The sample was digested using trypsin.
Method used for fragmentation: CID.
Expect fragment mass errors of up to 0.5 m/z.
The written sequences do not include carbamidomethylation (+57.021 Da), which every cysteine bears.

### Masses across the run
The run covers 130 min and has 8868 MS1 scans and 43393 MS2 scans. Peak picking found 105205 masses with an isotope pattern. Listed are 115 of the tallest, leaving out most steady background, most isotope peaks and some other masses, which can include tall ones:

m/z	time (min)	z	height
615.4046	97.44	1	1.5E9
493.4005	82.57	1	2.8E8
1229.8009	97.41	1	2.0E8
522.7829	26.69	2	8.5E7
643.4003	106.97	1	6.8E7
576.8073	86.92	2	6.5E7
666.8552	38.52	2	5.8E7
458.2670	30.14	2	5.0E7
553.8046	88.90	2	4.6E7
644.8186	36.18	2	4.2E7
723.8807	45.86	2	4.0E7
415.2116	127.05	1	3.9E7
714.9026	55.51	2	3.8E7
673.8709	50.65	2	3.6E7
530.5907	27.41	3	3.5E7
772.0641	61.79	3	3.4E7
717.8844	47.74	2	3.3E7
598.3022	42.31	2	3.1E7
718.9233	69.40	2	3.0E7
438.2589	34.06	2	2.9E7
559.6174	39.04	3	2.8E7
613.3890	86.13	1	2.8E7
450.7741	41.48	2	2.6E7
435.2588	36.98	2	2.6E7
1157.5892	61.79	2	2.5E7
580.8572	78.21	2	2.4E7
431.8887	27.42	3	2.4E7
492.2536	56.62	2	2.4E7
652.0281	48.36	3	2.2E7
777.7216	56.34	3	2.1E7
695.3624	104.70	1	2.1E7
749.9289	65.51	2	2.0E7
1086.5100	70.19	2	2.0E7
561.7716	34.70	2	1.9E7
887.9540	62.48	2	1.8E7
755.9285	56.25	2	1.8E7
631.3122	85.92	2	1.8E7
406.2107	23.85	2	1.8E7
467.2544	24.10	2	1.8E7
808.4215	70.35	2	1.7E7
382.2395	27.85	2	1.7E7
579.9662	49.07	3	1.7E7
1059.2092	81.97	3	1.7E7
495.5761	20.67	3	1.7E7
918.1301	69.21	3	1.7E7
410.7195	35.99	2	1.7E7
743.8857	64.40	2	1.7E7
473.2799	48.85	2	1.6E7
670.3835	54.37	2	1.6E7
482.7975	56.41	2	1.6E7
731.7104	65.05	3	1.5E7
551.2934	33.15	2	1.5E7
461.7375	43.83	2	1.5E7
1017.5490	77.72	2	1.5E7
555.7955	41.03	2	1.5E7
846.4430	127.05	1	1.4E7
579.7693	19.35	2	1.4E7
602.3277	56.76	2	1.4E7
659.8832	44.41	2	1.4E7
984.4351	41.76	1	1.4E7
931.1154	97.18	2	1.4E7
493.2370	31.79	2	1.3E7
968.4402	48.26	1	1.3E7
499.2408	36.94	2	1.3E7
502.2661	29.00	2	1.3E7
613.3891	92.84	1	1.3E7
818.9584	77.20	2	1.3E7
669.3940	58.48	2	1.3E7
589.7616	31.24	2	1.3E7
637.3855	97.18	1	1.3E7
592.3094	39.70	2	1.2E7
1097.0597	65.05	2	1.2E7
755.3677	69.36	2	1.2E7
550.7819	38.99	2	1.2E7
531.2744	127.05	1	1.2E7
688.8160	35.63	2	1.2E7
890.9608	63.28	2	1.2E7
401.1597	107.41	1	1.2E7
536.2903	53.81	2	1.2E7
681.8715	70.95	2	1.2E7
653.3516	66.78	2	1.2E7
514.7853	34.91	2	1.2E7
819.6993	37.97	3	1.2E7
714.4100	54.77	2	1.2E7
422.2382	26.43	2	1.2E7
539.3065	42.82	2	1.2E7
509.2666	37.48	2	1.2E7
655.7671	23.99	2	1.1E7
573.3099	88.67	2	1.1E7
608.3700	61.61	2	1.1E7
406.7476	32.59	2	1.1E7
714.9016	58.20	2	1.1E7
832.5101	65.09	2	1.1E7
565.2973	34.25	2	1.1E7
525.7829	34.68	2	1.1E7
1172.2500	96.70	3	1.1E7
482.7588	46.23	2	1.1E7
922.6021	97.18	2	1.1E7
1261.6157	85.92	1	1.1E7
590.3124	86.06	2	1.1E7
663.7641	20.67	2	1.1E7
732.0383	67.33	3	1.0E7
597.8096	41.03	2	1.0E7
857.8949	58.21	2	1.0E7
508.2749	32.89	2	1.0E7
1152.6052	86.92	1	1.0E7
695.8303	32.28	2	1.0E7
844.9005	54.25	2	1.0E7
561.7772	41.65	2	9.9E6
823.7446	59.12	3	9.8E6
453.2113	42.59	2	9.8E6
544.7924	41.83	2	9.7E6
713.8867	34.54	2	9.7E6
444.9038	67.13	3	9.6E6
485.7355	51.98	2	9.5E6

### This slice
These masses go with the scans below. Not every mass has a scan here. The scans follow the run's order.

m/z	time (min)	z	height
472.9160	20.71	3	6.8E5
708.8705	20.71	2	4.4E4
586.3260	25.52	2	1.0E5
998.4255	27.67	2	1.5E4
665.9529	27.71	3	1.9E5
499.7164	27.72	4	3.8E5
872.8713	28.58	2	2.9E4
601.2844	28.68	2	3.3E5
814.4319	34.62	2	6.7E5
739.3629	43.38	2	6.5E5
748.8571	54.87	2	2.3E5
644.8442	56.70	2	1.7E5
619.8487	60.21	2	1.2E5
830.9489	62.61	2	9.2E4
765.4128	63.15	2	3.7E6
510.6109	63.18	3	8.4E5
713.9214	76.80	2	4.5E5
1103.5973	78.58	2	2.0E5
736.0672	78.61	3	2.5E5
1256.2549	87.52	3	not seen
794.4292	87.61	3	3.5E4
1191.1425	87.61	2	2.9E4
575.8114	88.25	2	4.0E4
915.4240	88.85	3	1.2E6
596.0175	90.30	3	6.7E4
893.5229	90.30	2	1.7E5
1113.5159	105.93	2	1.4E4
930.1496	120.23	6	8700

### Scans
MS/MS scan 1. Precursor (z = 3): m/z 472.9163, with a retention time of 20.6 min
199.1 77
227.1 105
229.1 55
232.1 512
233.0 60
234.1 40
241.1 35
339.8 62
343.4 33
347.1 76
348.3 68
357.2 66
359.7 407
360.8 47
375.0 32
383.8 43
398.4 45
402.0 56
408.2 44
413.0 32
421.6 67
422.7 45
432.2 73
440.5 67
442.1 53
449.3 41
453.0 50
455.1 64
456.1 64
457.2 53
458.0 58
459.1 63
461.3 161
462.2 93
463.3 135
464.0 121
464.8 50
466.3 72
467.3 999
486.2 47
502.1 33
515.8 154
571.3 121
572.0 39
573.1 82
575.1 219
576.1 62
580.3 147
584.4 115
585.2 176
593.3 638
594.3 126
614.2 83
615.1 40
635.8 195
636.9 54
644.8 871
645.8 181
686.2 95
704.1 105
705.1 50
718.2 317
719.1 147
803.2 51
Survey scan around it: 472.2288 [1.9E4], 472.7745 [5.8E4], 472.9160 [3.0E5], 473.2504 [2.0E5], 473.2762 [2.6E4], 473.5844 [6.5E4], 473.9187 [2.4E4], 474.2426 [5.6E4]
Peak identities: 232.1 y2, 347.1 y3, 402.0 y7²⁺, 421.6 b7²⁺, 486.2 b4, 515.8 y9²⁺, 571.3 y10-H2O²⁺, 575.1 y5, 576.1 y5 13C, 580.3 y10²⁺, 584.4 b10-H2O²⁺, 593.3 b10²⁺, 614.2 b5, 615.1 b5 13C, 635.8 y11-H2O²⁺, 644.8 y11²⁺, 686.2 y6-H2O, 704.1 y6, 705.1 y6 13C, 803.2 y7
Proposed peptide: KEEVKVEVEDGR - very strong, 99%

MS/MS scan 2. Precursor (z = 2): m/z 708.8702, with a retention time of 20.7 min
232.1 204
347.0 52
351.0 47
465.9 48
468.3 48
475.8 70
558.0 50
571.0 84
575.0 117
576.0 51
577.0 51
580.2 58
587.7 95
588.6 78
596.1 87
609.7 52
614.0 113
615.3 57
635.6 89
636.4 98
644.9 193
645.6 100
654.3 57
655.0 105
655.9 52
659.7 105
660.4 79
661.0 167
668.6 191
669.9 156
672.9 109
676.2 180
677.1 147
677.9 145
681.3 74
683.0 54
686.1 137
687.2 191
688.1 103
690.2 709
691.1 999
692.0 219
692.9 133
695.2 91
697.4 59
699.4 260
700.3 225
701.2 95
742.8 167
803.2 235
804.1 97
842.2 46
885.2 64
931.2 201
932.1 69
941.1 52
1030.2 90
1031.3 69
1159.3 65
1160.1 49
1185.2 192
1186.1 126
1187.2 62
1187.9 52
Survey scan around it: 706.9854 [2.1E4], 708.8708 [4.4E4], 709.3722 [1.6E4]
Same neutral mass as scan 1, at another charge and at about the same time. Shared peaks include scan 1's b5, y2, y3, y5, y7 and y10²⁺.
Peak identities: 232.1 y2, 347.0 y3, 465.9 y8²⁺, 475.8 y4, 558.0 y5-NH3, 575.0 y5, 576.0 y5 13C, 580.2 y10²⁺, 596.1 b5-H2O, 614.0 b5, 686.1 y6-H2O, 695.2 b6-H2O, 803.2 y7, 804.1 y7 13C, 842.2 b7, 931.2 y8, 932.1 y8 13C, 941.1 b8, 1030.2 y9, 1031.3 y9 13C, 1159.3 y10, 1160.1 y10 13C, 1185.2 b10, 1186.1 b10 13C
Proposed peptide: KEEVKVEVEDGR - very strong, 99%

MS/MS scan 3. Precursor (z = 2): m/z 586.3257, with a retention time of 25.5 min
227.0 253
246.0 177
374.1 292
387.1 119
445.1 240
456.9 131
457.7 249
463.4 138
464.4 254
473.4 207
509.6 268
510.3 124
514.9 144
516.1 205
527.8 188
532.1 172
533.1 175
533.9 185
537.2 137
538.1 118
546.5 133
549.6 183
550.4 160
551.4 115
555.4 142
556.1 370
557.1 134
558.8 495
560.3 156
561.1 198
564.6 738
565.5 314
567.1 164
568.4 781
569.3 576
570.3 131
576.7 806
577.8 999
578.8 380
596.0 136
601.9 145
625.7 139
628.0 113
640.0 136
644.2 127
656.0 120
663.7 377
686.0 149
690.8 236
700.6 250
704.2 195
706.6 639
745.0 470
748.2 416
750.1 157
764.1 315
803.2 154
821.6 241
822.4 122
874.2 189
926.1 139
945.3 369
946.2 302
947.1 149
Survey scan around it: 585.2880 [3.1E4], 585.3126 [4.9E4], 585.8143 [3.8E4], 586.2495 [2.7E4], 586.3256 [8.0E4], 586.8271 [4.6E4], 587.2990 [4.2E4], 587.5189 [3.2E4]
Peak identities: 227.0 b2, 246.0 y2, 374.1 y3, 445.1 y4, 473.4 y9²⁺, 516.1 y5, 644.2 y6, 656.0 b6, 745.0 y7, 874.2 y8, 945.3 y9
Proposed peptide: ILAETQAAQAR - very strong, 99%

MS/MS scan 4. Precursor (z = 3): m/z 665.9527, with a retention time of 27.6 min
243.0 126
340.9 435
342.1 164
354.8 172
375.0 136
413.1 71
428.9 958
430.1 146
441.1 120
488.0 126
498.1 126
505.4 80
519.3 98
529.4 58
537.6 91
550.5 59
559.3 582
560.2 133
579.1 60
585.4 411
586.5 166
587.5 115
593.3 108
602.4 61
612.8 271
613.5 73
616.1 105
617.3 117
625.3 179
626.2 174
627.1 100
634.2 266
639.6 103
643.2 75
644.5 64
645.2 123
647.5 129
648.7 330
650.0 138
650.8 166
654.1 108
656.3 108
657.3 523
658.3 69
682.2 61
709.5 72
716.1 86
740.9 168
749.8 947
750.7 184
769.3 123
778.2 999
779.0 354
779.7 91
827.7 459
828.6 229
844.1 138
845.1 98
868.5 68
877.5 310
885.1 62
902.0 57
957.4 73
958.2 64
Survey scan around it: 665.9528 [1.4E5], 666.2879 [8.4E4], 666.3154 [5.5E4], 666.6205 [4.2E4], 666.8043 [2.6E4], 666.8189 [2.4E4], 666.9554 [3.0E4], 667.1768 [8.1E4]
Peak identities: 243.0 b2, 441.1 b4, 529.4 y10-H2O²⁺, 585.4 y18³⁺, 709.5 b8, 749.8 y15²⁺, 778.2 y16²⁺, 827.7 y17²⁺, 868.5 y18-H2O²⁺, 877.5 y18²⁺
Proposed peptide: LEVVGPGGDPEGGHGDDDHH - strong, 90%

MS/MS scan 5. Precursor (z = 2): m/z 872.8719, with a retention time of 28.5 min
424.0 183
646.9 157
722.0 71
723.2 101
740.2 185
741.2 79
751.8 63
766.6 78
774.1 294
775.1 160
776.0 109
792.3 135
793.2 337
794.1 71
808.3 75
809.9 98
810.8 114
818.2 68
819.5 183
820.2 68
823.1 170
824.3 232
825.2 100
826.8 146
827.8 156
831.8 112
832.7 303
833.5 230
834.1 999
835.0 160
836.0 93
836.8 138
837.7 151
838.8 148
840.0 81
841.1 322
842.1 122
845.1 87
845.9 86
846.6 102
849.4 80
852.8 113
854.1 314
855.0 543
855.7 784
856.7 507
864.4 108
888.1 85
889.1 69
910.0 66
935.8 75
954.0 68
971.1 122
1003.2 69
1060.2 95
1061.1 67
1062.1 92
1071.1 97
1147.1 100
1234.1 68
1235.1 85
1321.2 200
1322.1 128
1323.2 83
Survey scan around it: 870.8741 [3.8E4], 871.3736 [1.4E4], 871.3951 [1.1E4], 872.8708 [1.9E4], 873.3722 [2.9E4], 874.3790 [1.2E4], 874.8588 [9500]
Peak identities: 424.0 b3, 774.1 y7, 775.1 y7 13C, 888.1 y8, 954.0 b9-NH3, 971.1 b9, 1003.2 y9, 1060.2 y10, 1061.1 y10 13C, 1147.1 y11, 1321.2 y13, 1322.1 y13 13C
Proposed peptide: M(+15.99)YLSSSGDNPSNDDVK - strong, 90%

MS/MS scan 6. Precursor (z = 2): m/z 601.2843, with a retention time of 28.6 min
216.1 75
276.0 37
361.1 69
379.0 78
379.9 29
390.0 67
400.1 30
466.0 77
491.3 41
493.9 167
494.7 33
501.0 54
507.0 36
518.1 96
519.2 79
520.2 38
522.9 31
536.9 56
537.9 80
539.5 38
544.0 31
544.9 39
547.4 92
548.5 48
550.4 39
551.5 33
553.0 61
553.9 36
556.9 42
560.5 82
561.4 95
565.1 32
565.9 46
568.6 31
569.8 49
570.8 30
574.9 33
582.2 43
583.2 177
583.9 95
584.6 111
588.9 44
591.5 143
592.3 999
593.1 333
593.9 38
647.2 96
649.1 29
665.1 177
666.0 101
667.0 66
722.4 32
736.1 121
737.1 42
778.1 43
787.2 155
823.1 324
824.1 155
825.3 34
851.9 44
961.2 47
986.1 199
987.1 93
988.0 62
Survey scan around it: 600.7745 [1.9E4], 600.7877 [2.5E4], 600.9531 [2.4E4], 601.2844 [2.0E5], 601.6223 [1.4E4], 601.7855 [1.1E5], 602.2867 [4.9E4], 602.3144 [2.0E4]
Peak identities: 216.1 b2, 276.0 y2, 379.0 b3, 390.0 y3, 466.0 b4, 493.9 y8²⁺, 501.0 y4-NH3, 518.1 y4, 536.9 b5, 592.3 precursor-H2O²⁺, 647.2 y5-H2O, 665.1 y5, 736.1 y6, 737.1 y6 13C, 823.1 y7, 824.1 y7 13C, 986.1 y8, 987.1 y8 13C
Proposed peptide: NTYSAFQNTR - very strong, 99%

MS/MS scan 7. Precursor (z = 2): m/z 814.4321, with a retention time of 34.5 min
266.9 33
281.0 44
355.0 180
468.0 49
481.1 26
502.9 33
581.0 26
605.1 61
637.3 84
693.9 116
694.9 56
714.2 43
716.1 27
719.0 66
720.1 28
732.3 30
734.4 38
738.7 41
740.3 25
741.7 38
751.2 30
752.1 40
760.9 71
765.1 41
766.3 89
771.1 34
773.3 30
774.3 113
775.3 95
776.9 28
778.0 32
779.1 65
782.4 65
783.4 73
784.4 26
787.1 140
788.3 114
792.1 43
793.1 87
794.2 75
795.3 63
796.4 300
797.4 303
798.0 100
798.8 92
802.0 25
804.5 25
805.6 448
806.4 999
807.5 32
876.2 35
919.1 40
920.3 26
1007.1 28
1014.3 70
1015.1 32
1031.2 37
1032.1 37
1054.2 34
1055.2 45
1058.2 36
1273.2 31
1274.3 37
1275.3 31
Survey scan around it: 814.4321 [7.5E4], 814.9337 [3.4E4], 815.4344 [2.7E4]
Peak identities: 355.0 b3, 468.0 y4, 605.1 y5, 637.3 y13²⁺, 693.9 y14²⁺, 719.0 y6, 720.1 y6 13C, 792.1 b9-H2O, 793.1 b9-NH3, 805.6 precursor-H2O²⁺, 806.4 precursor-NH3²⁺, 1014.3 y9-NH3, 1015.1 y9-NH3 13C
Proposed peptide: QLLGGGANVVNHGYTK - weak, 50%

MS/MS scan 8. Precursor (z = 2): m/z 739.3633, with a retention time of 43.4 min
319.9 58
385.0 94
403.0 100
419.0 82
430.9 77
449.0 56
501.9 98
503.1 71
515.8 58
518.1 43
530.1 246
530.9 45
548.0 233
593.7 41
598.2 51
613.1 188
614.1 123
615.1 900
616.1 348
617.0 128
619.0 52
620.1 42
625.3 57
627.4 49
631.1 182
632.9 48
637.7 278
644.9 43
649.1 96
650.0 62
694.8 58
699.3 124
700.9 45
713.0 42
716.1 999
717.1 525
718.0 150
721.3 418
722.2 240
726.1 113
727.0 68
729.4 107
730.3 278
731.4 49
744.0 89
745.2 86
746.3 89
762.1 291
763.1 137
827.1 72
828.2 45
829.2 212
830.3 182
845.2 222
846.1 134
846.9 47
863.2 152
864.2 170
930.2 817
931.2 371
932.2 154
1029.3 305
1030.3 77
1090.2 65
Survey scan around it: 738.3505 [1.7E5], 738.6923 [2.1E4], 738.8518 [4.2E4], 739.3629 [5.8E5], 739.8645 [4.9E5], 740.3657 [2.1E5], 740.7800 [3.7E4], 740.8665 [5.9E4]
Peak identities: 430.9 b4-H2O, 449.0 b4, 518.1 y4, 530.1 b5-H2O, 530.9 b5-H2O 13C, 548.0 b5, 615.1 y5, 616.1 y5 13C, 631.1 b6-H2O, 649.1 b6, 716.1 y6, 717.1 y6 13C, 730.3 precursor-H2O²⁺, 762.1 b7, 763.1 b7 13C, 829.2 y7, 845.2 b8-H2O, 846.1 b8-H2O 13C, 863.2 b8, 930.2 y8, 931.2 y8 13C, 1029.3 y9, 1030.3 y9 13C
Proposed peptide: EDGFVTLTPNQEK - very strong, 99%

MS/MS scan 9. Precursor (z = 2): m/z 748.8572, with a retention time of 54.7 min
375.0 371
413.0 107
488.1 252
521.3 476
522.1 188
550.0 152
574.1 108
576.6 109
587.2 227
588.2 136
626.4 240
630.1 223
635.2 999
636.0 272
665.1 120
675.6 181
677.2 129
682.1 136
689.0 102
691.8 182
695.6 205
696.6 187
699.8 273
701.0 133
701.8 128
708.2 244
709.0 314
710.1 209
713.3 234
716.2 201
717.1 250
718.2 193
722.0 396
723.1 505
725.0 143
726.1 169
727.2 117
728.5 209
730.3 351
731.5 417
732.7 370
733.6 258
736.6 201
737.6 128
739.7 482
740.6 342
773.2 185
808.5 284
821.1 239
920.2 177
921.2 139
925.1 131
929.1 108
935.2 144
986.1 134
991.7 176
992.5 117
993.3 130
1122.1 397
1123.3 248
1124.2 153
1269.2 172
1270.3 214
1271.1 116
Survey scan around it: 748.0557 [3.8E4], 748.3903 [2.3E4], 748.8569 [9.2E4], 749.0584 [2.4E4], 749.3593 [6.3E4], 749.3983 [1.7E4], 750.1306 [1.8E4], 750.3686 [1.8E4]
Peak identities: 375.0 y3 or b3, 488.1 y4, 587.2 y5, 635.2 y11²⁺, 691.8 y12²⁺, 716.2 y6, 739.7 precursor-H2O²⁺, 773.2 y7, 920.2 y8, 1122.1 y10 or b10
Proposed peptide: NLFSDM(+15.99)GEVLEAR - very strong, 99%

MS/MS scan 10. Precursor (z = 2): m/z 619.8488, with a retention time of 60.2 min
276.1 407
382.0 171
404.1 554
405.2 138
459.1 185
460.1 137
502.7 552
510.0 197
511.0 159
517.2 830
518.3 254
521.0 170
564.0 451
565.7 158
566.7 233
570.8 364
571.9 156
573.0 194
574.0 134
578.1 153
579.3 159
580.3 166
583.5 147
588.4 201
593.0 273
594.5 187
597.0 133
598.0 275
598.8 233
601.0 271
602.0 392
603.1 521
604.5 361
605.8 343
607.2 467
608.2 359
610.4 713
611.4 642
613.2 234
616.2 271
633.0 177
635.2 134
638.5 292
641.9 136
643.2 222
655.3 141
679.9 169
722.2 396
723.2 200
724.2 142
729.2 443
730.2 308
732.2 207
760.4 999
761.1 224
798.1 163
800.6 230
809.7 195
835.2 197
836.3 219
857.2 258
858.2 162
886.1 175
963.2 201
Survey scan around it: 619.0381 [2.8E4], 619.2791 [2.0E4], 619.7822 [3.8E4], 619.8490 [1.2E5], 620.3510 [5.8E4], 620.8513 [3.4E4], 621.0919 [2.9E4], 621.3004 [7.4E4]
Peak identities: 276.1 y2, 382.0 b3, 404.1 y3, 405.2 y3 13C, 502.7 y8²⁺, 510.0 b4, 517.2 y4, 518.3 y4 13C, 610.4 precursor-H2O²⁺, 616.2 y5, 722.2 b6, 723.2 b6 13C, 729.2 y6, 835.2 b7, 857.2 y7, 858.2 y7 13C
Proposed peptide: YAFQIVLQTR - very strong, 99%

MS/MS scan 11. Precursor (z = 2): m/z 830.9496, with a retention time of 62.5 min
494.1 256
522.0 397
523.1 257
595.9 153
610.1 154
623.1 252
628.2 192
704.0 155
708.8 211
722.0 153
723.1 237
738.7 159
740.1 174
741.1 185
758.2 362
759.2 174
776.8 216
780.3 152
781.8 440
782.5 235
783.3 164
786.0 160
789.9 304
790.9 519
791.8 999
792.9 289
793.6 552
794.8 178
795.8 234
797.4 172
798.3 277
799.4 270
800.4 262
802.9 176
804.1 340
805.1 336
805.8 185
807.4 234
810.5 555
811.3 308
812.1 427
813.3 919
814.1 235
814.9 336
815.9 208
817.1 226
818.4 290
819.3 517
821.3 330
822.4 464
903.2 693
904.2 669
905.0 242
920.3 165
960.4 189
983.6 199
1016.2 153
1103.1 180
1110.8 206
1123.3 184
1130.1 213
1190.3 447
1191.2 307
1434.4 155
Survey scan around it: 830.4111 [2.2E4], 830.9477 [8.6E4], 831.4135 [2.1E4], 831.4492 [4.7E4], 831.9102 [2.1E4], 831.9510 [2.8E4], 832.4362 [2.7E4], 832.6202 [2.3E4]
Peak identities: 494.1 y4, 628.2 b7-NH3, 983.6 b10
Proposed peptide: AGTVTTNIPQAIAEFK - strong, 90%

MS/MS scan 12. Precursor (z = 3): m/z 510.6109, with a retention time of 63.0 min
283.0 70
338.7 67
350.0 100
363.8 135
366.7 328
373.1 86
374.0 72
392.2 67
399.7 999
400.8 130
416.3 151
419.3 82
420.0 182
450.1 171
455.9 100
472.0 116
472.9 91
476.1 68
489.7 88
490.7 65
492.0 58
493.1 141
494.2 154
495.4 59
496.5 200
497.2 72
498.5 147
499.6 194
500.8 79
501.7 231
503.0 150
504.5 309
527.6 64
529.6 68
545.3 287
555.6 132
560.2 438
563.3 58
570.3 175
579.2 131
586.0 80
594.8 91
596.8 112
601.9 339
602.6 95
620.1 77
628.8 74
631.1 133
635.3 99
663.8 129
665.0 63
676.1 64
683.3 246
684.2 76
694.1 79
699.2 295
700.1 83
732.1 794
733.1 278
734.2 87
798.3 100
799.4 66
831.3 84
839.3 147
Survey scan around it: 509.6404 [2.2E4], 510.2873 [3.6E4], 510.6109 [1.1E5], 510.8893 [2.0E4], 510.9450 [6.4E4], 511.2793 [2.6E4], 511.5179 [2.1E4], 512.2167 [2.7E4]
Peak identities: 350.0 b7²⁺, 366.7 y7²⁺, 373.1 b4, 399.7 b8²⁺, 416.3 y8²⁺, 450.1 b9²⁺, 472.0 b5, 503.0 y5, 504.5 precursor-H2O³⁺, 529.6 y10²⁺, 579.2 y11²⁺ or b11²⁺, 586.0 b6, 628.8 y12²⁺, 631.1 y6, 635.3 b12²⁺, 663.8 b13²⁺, 699.2 b7, 700.1 b7 13C, 732.1 y7, 733.1 y7 13C, 798.3 b8, 799.4 b8 13C, 831.3 y8
Proposed peptide: SGEVVNLVTQELGGK - very strong, 99%

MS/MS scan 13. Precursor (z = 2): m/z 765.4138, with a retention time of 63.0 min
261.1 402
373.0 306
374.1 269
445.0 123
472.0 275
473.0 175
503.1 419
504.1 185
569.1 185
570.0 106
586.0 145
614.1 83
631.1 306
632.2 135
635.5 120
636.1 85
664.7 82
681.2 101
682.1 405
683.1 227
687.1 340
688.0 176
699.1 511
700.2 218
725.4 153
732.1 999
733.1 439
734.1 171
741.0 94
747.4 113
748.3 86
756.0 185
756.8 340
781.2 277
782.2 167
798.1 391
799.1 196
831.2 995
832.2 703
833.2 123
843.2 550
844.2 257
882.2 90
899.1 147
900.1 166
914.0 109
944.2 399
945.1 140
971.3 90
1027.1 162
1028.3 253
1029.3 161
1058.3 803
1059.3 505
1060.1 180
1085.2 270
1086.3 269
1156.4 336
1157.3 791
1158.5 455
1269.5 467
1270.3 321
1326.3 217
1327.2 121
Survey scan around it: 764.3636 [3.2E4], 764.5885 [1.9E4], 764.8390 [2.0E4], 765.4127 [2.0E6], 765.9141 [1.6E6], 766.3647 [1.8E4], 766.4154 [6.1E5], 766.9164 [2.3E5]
Same neutral mass as scan 12, at another charge and at about the same time. Recurring here: scan 12's b5, b6, b7, b8, y5, y6, y7 and y8.
Peak identities: 261.1 y3, 373.0 b4, 472.0 b5, 503.1 y5, 504.1 y5 13C, 569.1 b6-NH3, 586.0 b6, 614.1 y6-NH3, 631.1 y6, 632.2 y6 13C, 681.2 b7-H2O, 699.1 b7, 700.2 b7 13C, 732.1 y7, 733.1 y7 13C, 756.0 precursor-H2O²⁺, 781.2 b8-NH3, 782.2 b8-NH3 13C, 798.1 b8, 799.1 b8 13C, 831.2 y8, 882.2 b9-NH3, 899.1 b9, 944.2 y9, 945.1 y9 13C, 1058.3 y10, 1059.3 y10 13C, 1156.4 b11, 1157.3 y11, 1158.5 y11 13C, 1269.5 b12, 1270.3 b12 13C, 1326.3 b13, 1327.2 b13 13C
Proposed peptide: SGEVVNLVTQELGGK - very strong, 99%

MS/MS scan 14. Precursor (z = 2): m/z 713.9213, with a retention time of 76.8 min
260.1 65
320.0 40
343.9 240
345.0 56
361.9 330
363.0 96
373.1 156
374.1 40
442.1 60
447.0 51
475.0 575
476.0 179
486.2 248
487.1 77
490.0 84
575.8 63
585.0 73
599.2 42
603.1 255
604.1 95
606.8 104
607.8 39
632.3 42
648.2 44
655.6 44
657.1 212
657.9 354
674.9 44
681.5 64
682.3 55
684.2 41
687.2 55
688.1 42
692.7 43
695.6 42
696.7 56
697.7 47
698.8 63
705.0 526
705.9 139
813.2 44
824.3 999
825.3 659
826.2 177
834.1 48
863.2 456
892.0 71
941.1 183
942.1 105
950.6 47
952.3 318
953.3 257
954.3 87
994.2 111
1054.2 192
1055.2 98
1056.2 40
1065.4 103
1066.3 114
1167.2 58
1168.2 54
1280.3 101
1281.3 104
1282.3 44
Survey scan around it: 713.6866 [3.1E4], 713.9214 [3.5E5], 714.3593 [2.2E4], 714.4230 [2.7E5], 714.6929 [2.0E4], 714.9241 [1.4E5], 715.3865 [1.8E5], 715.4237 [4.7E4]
Peak identities: 260.1 y2, 343.9 b3-H2O, 361.9 b3, 363.0 b3 13C, 373.1 y3, 374.1 y3 13C, 447.0 a4, 475.0 b4, 476.0 b4 13C, 486.2 y4, 487.1 y4 13C, 585.0 b5-H2O, 599.2 y5, 603.1 b5, 604.1 b5 13C, 606.8 y10²⁺, 657.9 y11²⁺, 705.0 precursor-H2O²⁺, 824.3 y7, 825.3 y7 13C, 941.1 b8, 942.1 b8 13C, 952.3 y8, 1054.2 b9, 1055.2 b9 13C, 1065.4 y9, 1280.3 b11
Proposed peptide: (+42.01)-ATM(+15.99)LQPQIILLK - very strong, 99%

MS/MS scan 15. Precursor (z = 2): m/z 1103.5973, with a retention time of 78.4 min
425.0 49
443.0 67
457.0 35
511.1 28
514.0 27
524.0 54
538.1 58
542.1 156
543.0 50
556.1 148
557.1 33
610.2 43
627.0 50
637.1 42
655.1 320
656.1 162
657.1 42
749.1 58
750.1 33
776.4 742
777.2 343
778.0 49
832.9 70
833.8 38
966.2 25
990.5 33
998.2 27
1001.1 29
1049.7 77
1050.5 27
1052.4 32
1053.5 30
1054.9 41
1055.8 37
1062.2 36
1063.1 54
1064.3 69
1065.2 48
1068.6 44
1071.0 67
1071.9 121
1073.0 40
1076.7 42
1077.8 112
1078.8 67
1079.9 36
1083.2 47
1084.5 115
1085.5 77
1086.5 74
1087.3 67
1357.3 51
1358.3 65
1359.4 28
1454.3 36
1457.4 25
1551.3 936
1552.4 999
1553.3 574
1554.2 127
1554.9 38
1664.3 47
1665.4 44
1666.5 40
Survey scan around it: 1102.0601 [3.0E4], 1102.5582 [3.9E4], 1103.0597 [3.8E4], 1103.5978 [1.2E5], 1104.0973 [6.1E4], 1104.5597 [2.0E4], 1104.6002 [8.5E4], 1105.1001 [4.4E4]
Peak identities: 425.0 b4-H2O, 443.0 b4, 524.0 b5-H2O, 542.1 b5, 543.0 b5 13C, 637.1 b6-H2O, 655.1 b6, 656.1 b6 13C, 749.1 y7, 750.1 y7 13C, 776.4 y15²⁺, 832.9 y16²⁺
Proposed peptide: EVVDVIPPGPELLVSEGESIK - strong, 90%

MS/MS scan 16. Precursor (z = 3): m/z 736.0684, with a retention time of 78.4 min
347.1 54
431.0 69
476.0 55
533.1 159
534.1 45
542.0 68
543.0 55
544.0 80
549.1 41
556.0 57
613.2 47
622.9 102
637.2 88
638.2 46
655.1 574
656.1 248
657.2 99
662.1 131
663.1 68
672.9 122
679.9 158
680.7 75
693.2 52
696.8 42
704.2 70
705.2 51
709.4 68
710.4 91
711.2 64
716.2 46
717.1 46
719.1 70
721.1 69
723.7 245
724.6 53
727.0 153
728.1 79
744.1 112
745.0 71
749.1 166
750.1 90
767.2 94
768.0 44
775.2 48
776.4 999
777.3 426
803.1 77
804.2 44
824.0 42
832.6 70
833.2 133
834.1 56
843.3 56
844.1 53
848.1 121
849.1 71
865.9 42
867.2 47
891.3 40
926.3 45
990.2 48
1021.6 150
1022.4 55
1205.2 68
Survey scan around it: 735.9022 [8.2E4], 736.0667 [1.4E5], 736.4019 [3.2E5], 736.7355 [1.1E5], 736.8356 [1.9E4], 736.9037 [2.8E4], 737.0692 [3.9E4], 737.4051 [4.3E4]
The same neutral mass as scan 15, at another charge and at about the same time. Recurring here: that scan's b6, y7, y15²⁺ and y16²⁺.
Peak identities: 347.1 y3, 476.0 y4, 533.1 y5, 534.1 y5 13C, 637.2 b6-H2O, 638.2 b6-H2O 13C, 655.1 b6, 656.1 b6 13C, 662.1 y6, 663.1 y6 13C, 679.9 b13²⁺, 749.1 y7, 750.1 y7 13C, 767.2 y15-H2O²⁺, 776.4 y15²⁺, 833.2 y16²⁺, 848.1 y8, 865.9 b17²⁺, 1021.6 b20-H2O²⁺
Proposed peptide: EVVDVIPPGPELLVSEGESIK - very strong, 99%

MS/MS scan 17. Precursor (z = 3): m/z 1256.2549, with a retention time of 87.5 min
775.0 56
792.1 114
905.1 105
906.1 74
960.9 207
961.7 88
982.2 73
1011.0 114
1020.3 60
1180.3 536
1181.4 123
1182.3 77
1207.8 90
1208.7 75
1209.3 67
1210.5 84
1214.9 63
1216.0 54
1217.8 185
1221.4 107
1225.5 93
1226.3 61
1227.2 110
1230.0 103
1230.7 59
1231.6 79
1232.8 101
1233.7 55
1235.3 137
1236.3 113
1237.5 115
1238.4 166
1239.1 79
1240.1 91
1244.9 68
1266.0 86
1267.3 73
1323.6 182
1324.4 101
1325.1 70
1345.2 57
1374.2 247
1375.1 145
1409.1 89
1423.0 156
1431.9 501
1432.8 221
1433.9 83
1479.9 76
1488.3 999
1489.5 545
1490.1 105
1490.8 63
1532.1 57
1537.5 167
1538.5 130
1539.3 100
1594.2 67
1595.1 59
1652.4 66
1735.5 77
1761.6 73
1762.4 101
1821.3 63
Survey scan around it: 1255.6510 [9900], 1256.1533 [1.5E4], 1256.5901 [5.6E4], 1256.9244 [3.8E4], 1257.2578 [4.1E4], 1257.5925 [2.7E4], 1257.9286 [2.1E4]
Peak identities: 792.1 b7, 905.1 b8, 906.1 b8 13C, 960.9 y17²⁺, 1011.0 y18²⁺, 1020.3 b9, 1180.3 y21²⁺, 1217.8 y33³⁺, 1237.5 y22²⁺, 1266.0 y23²⁺, 1323.6 y24²⁺, 1374.2 y25²⁺, 1431.9 y26²⁺, 1488.3 y27²⁺, 1537.5 y28²⁺, 1594.2 y29²⁺
Proposed peptide: DM(+15.99)DSDLVLDTDGDPLEVGSEYYIHAAM(+15.99)LPQVIGR - strong, 90%

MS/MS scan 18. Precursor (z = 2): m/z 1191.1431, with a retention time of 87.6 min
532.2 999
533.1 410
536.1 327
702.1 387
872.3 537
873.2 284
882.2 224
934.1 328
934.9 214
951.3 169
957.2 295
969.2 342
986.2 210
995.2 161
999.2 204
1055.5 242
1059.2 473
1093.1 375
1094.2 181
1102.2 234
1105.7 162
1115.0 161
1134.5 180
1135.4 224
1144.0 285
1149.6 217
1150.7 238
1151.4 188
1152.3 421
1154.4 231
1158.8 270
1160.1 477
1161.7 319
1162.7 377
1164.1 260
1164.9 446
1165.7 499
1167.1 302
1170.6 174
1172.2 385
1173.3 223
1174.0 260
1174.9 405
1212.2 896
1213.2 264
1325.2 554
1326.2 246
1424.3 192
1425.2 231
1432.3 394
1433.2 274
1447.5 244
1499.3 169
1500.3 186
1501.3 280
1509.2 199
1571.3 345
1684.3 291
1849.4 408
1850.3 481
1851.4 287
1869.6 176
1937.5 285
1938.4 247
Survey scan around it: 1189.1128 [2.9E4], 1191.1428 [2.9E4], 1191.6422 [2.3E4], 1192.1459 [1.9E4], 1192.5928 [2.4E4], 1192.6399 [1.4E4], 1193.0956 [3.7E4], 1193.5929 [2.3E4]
Peak identities: 532.2 y4, 533.1 y4 13C, 702.1 y6, 872.3 y8, 873.2 y8 13C, 882.2 b9, 934.1 y18²⁺, 999.2 y19²⁺, 1055.5 y20²⁺, 1134.5 b12-H2O, 1135.4 b12-NH3, 1152.3 b12
Proposed peptide: TAVLEGPDVGNVEDIGLGIPIFR - strong, 90%

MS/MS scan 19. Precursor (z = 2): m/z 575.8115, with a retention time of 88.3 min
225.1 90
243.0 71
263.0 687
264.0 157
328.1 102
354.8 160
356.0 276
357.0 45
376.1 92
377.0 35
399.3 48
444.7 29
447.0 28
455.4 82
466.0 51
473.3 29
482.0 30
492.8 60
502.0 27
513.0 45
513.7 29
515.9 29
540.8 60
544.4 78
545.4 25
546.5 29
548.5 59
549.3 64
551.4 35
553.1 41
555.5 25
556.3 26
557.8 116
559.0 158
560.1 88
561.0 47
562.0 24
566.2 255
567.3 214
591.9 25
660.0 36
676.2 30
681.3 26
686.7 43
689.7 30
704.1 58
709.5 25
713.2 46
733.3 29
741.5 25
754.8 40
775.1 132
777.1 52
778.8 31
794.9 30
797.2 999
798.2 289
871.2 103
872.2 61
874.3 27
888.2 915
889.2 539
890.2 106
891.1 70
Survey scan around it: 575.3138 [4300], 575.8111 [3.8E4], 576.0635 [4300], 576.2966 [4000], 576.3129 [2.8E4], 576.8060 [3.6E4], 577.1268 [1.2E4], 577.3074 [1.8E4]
Peak identities: 243.0 b2-H2O, 263.0 y2, 376.1 y3 or b3, 447.0 y4, 704.1 b6, 775.1 y7 or b7, 871.2 b8-NH3, 888.2 b8, 889.2 b8 13C
Proposed peptide: FLDTNLAIPF - strong, 95%

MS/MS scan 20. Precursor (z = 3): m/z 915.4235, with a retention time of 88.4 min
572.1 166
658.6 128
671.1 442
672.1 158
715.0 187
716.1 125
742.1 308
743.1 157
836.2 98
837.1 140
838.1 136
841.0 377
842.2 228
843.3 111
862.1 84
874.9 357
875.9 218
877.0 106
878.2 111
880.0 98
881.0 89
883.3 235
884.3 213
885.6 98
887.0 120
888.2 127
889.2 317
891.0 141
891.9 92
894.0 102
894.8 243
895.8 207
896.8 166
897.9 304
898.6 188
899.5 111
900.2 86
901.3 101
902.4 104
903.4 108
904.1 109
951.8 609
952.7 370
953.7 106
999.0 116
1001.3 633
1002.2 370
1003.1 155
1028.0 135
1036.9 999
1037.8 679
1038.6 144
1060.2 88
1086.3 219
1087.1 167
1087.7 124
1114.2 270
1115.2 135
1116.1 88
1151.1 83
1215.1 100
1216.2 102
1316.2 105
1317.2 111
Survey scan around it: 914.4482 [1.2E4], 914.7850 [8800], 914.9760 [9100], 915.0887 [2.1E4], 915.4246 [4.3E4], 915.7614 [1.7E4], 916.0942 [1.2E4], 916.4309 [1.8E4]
Peak identities: 572.1 b5, 671.1 b6, 715.0 y11²⁺, 742.1 b7, 743.1 b7 13C, 836.2 y6, 837.1 y13²⁺, 894.8 y14²⁺, 951.8 y15²⁺, 1001.3 y16²⁺, 1028.0 b18²⁺ or y17-H2O²⁺, 1036.9 y17²⁺, 1086.3 y18²⁺, 1114.2 y8, 1115.2 y8 13C
Proposed peptide: DDVELVAVNDPFITTDYM(+15.99)TYMFK selected as M+1 - strong, 90%

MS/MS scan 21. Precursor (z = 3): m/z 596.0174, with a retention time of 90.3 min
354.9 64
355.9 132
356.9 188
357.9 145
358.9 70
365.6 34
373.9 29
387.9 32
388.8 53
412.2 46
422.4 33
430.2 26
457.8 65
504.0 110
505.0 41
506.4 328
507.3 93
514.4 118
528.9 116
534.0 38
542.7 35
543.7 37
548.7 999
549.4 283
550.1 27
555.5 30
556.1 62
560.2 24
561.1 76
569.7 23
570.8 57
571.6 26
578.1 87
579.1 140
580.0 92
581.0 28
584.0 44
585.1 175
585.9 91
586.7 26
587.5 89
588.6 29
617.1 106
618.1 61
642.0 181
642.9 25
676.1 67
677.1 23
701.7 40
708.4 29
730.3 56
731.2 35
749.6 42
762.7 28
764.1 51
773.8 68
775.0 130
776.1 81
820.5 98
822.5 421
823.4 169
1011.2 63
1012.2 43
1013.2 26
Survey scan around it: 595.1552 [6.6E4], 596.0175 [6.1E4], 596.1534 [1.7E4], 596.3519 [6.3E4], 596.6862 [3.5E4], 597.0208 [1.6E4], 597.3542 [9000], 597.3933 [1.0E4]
Peak identities: 457.8 y8²⁺, 504.0 y4, 505.0 y4 13C, 506.4 y9²⁺, 528.9 b11²⁺, 585.1 b12²⁺, 617.1 y5, 642.0 b13²⁺, 676.1 b7, 677.1 b7 13C, 730.3 y6, 773.8 y14²⁺, 820.5 b16²⁺, 822.5 y15²⁺
Proposed peptide: AAPPPIEVPALLLDELK - very strong, 99%

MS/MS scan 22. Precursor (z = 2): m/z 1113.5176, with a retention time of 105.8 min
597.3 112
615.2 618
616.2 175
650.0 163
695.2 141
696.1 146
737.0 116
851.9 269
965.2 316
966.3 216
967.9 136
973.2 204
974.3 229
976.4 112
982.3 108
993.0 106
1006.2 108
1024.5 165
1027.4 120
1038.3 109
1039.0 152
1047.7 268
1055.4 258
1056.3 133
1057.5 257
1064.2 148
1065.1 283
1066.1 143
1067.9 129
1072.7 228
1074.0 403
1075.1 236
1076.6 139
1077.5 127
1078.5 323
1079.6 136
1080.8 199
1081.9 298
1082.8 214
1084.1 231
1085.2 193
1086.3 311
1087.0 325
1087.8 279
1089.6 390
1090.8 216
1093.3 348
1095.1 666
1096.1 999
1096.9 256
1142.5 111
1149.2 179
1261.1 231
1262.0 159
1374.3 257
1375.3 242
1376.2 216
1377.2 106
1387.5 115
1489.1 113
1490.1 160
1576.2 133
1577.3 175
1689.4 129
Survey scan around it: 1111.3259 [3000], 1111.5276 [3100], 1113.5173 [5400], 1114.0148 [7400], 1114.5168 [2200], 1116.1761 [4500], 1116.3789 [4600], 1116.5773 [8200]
Peak identities: no assignments
Proposed peptide: no confident match

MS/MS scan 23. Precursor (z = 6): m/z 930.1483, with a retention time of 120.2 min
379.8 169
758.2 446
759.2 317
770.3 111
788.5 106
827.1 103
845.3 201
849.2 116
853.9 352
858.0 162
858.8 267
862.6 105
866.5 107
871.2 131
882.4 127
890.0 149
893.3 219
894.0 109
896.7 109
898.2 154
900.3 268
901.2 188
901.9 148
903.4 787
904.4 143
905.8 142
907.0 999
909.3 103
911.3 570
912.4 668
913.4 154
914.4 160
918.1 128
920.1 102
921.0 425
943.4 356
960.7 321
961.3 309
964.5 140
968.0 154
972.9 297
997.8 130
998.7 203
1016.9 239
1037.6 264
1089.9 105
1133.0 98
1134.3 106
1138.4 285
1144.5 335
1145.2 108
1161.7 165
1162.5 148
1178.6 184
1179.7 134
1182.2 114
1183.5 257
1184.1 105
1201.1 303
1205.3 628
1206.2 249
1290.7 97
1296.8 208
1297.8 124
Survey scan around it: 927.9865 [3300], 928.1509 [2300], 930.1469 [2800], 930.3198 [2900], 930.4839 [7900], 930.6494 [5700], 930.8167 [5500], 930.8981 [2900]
Peak identities: no assignments
Proposed peptide: not identified

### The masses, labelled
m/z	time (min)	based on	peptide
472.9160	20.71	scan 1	KEEVKVEVEDGR
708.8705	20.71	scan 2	KEEVKVEVEDGR
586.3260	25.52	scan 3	ILAETQAAQAR
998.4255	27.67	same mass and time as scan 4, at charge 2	LEVVGPGGDPEGGHGDDDHH
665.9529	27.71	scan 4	LEVVGPGGDPEGGHGDDDHH
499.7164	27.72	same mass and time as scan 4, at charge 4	LEVVGPGGDPEGGHGDDDHH
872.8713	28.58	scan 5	M(+15.99)YLSSSGDNPSNDDVK
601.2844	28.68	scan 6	NTYSAFQNTR
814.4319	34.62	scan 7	QLLGGGANVVNHGYTK (only a guess)
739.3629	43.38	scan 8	EDGFVTLTPNQEK
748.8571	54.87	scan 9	NLFSDM(+15.99)GEVLEAR
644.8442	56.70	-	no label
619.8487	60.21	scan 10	YAFQIVLQTR
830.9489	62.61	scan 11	AGTVTTNIPQAIAEFK
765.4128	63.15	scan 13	SGEVVNLVTQELGGK
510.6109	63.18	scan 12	SGEVVNLVTQELGGK
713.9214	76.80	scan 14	(+42.01)-ATM(+15.99)LQPQIILLK
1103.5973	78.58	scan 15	EVVDVIPPGPELLVSEGESIK
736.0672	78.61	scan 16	EVVDVIPPGPELLVSEGESIK
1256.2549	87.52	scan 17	DM(+15.99)DSDLVLDTDGDPLEVGSEYYIHAAM(+15.99)LPQVIGR
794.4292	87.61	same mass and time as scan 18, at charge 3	TAVLEGPDVGNVEDIGLGIPIFR
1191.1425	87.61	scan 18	TAVLEGPDVGNVEDIGLGIPIFR
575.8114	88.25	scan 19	FLDTNLAIPF
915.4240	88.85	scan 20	DDVELVAVNDPFITTDYM(+15.99)TYMFK selected as M+1
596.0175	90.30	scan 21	AAPPPIEVPALLLDELK
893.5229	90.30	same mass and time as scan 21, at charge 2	AAPPPIEVPALLLDELK
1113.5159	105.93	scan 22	no label
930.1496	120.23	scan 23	no label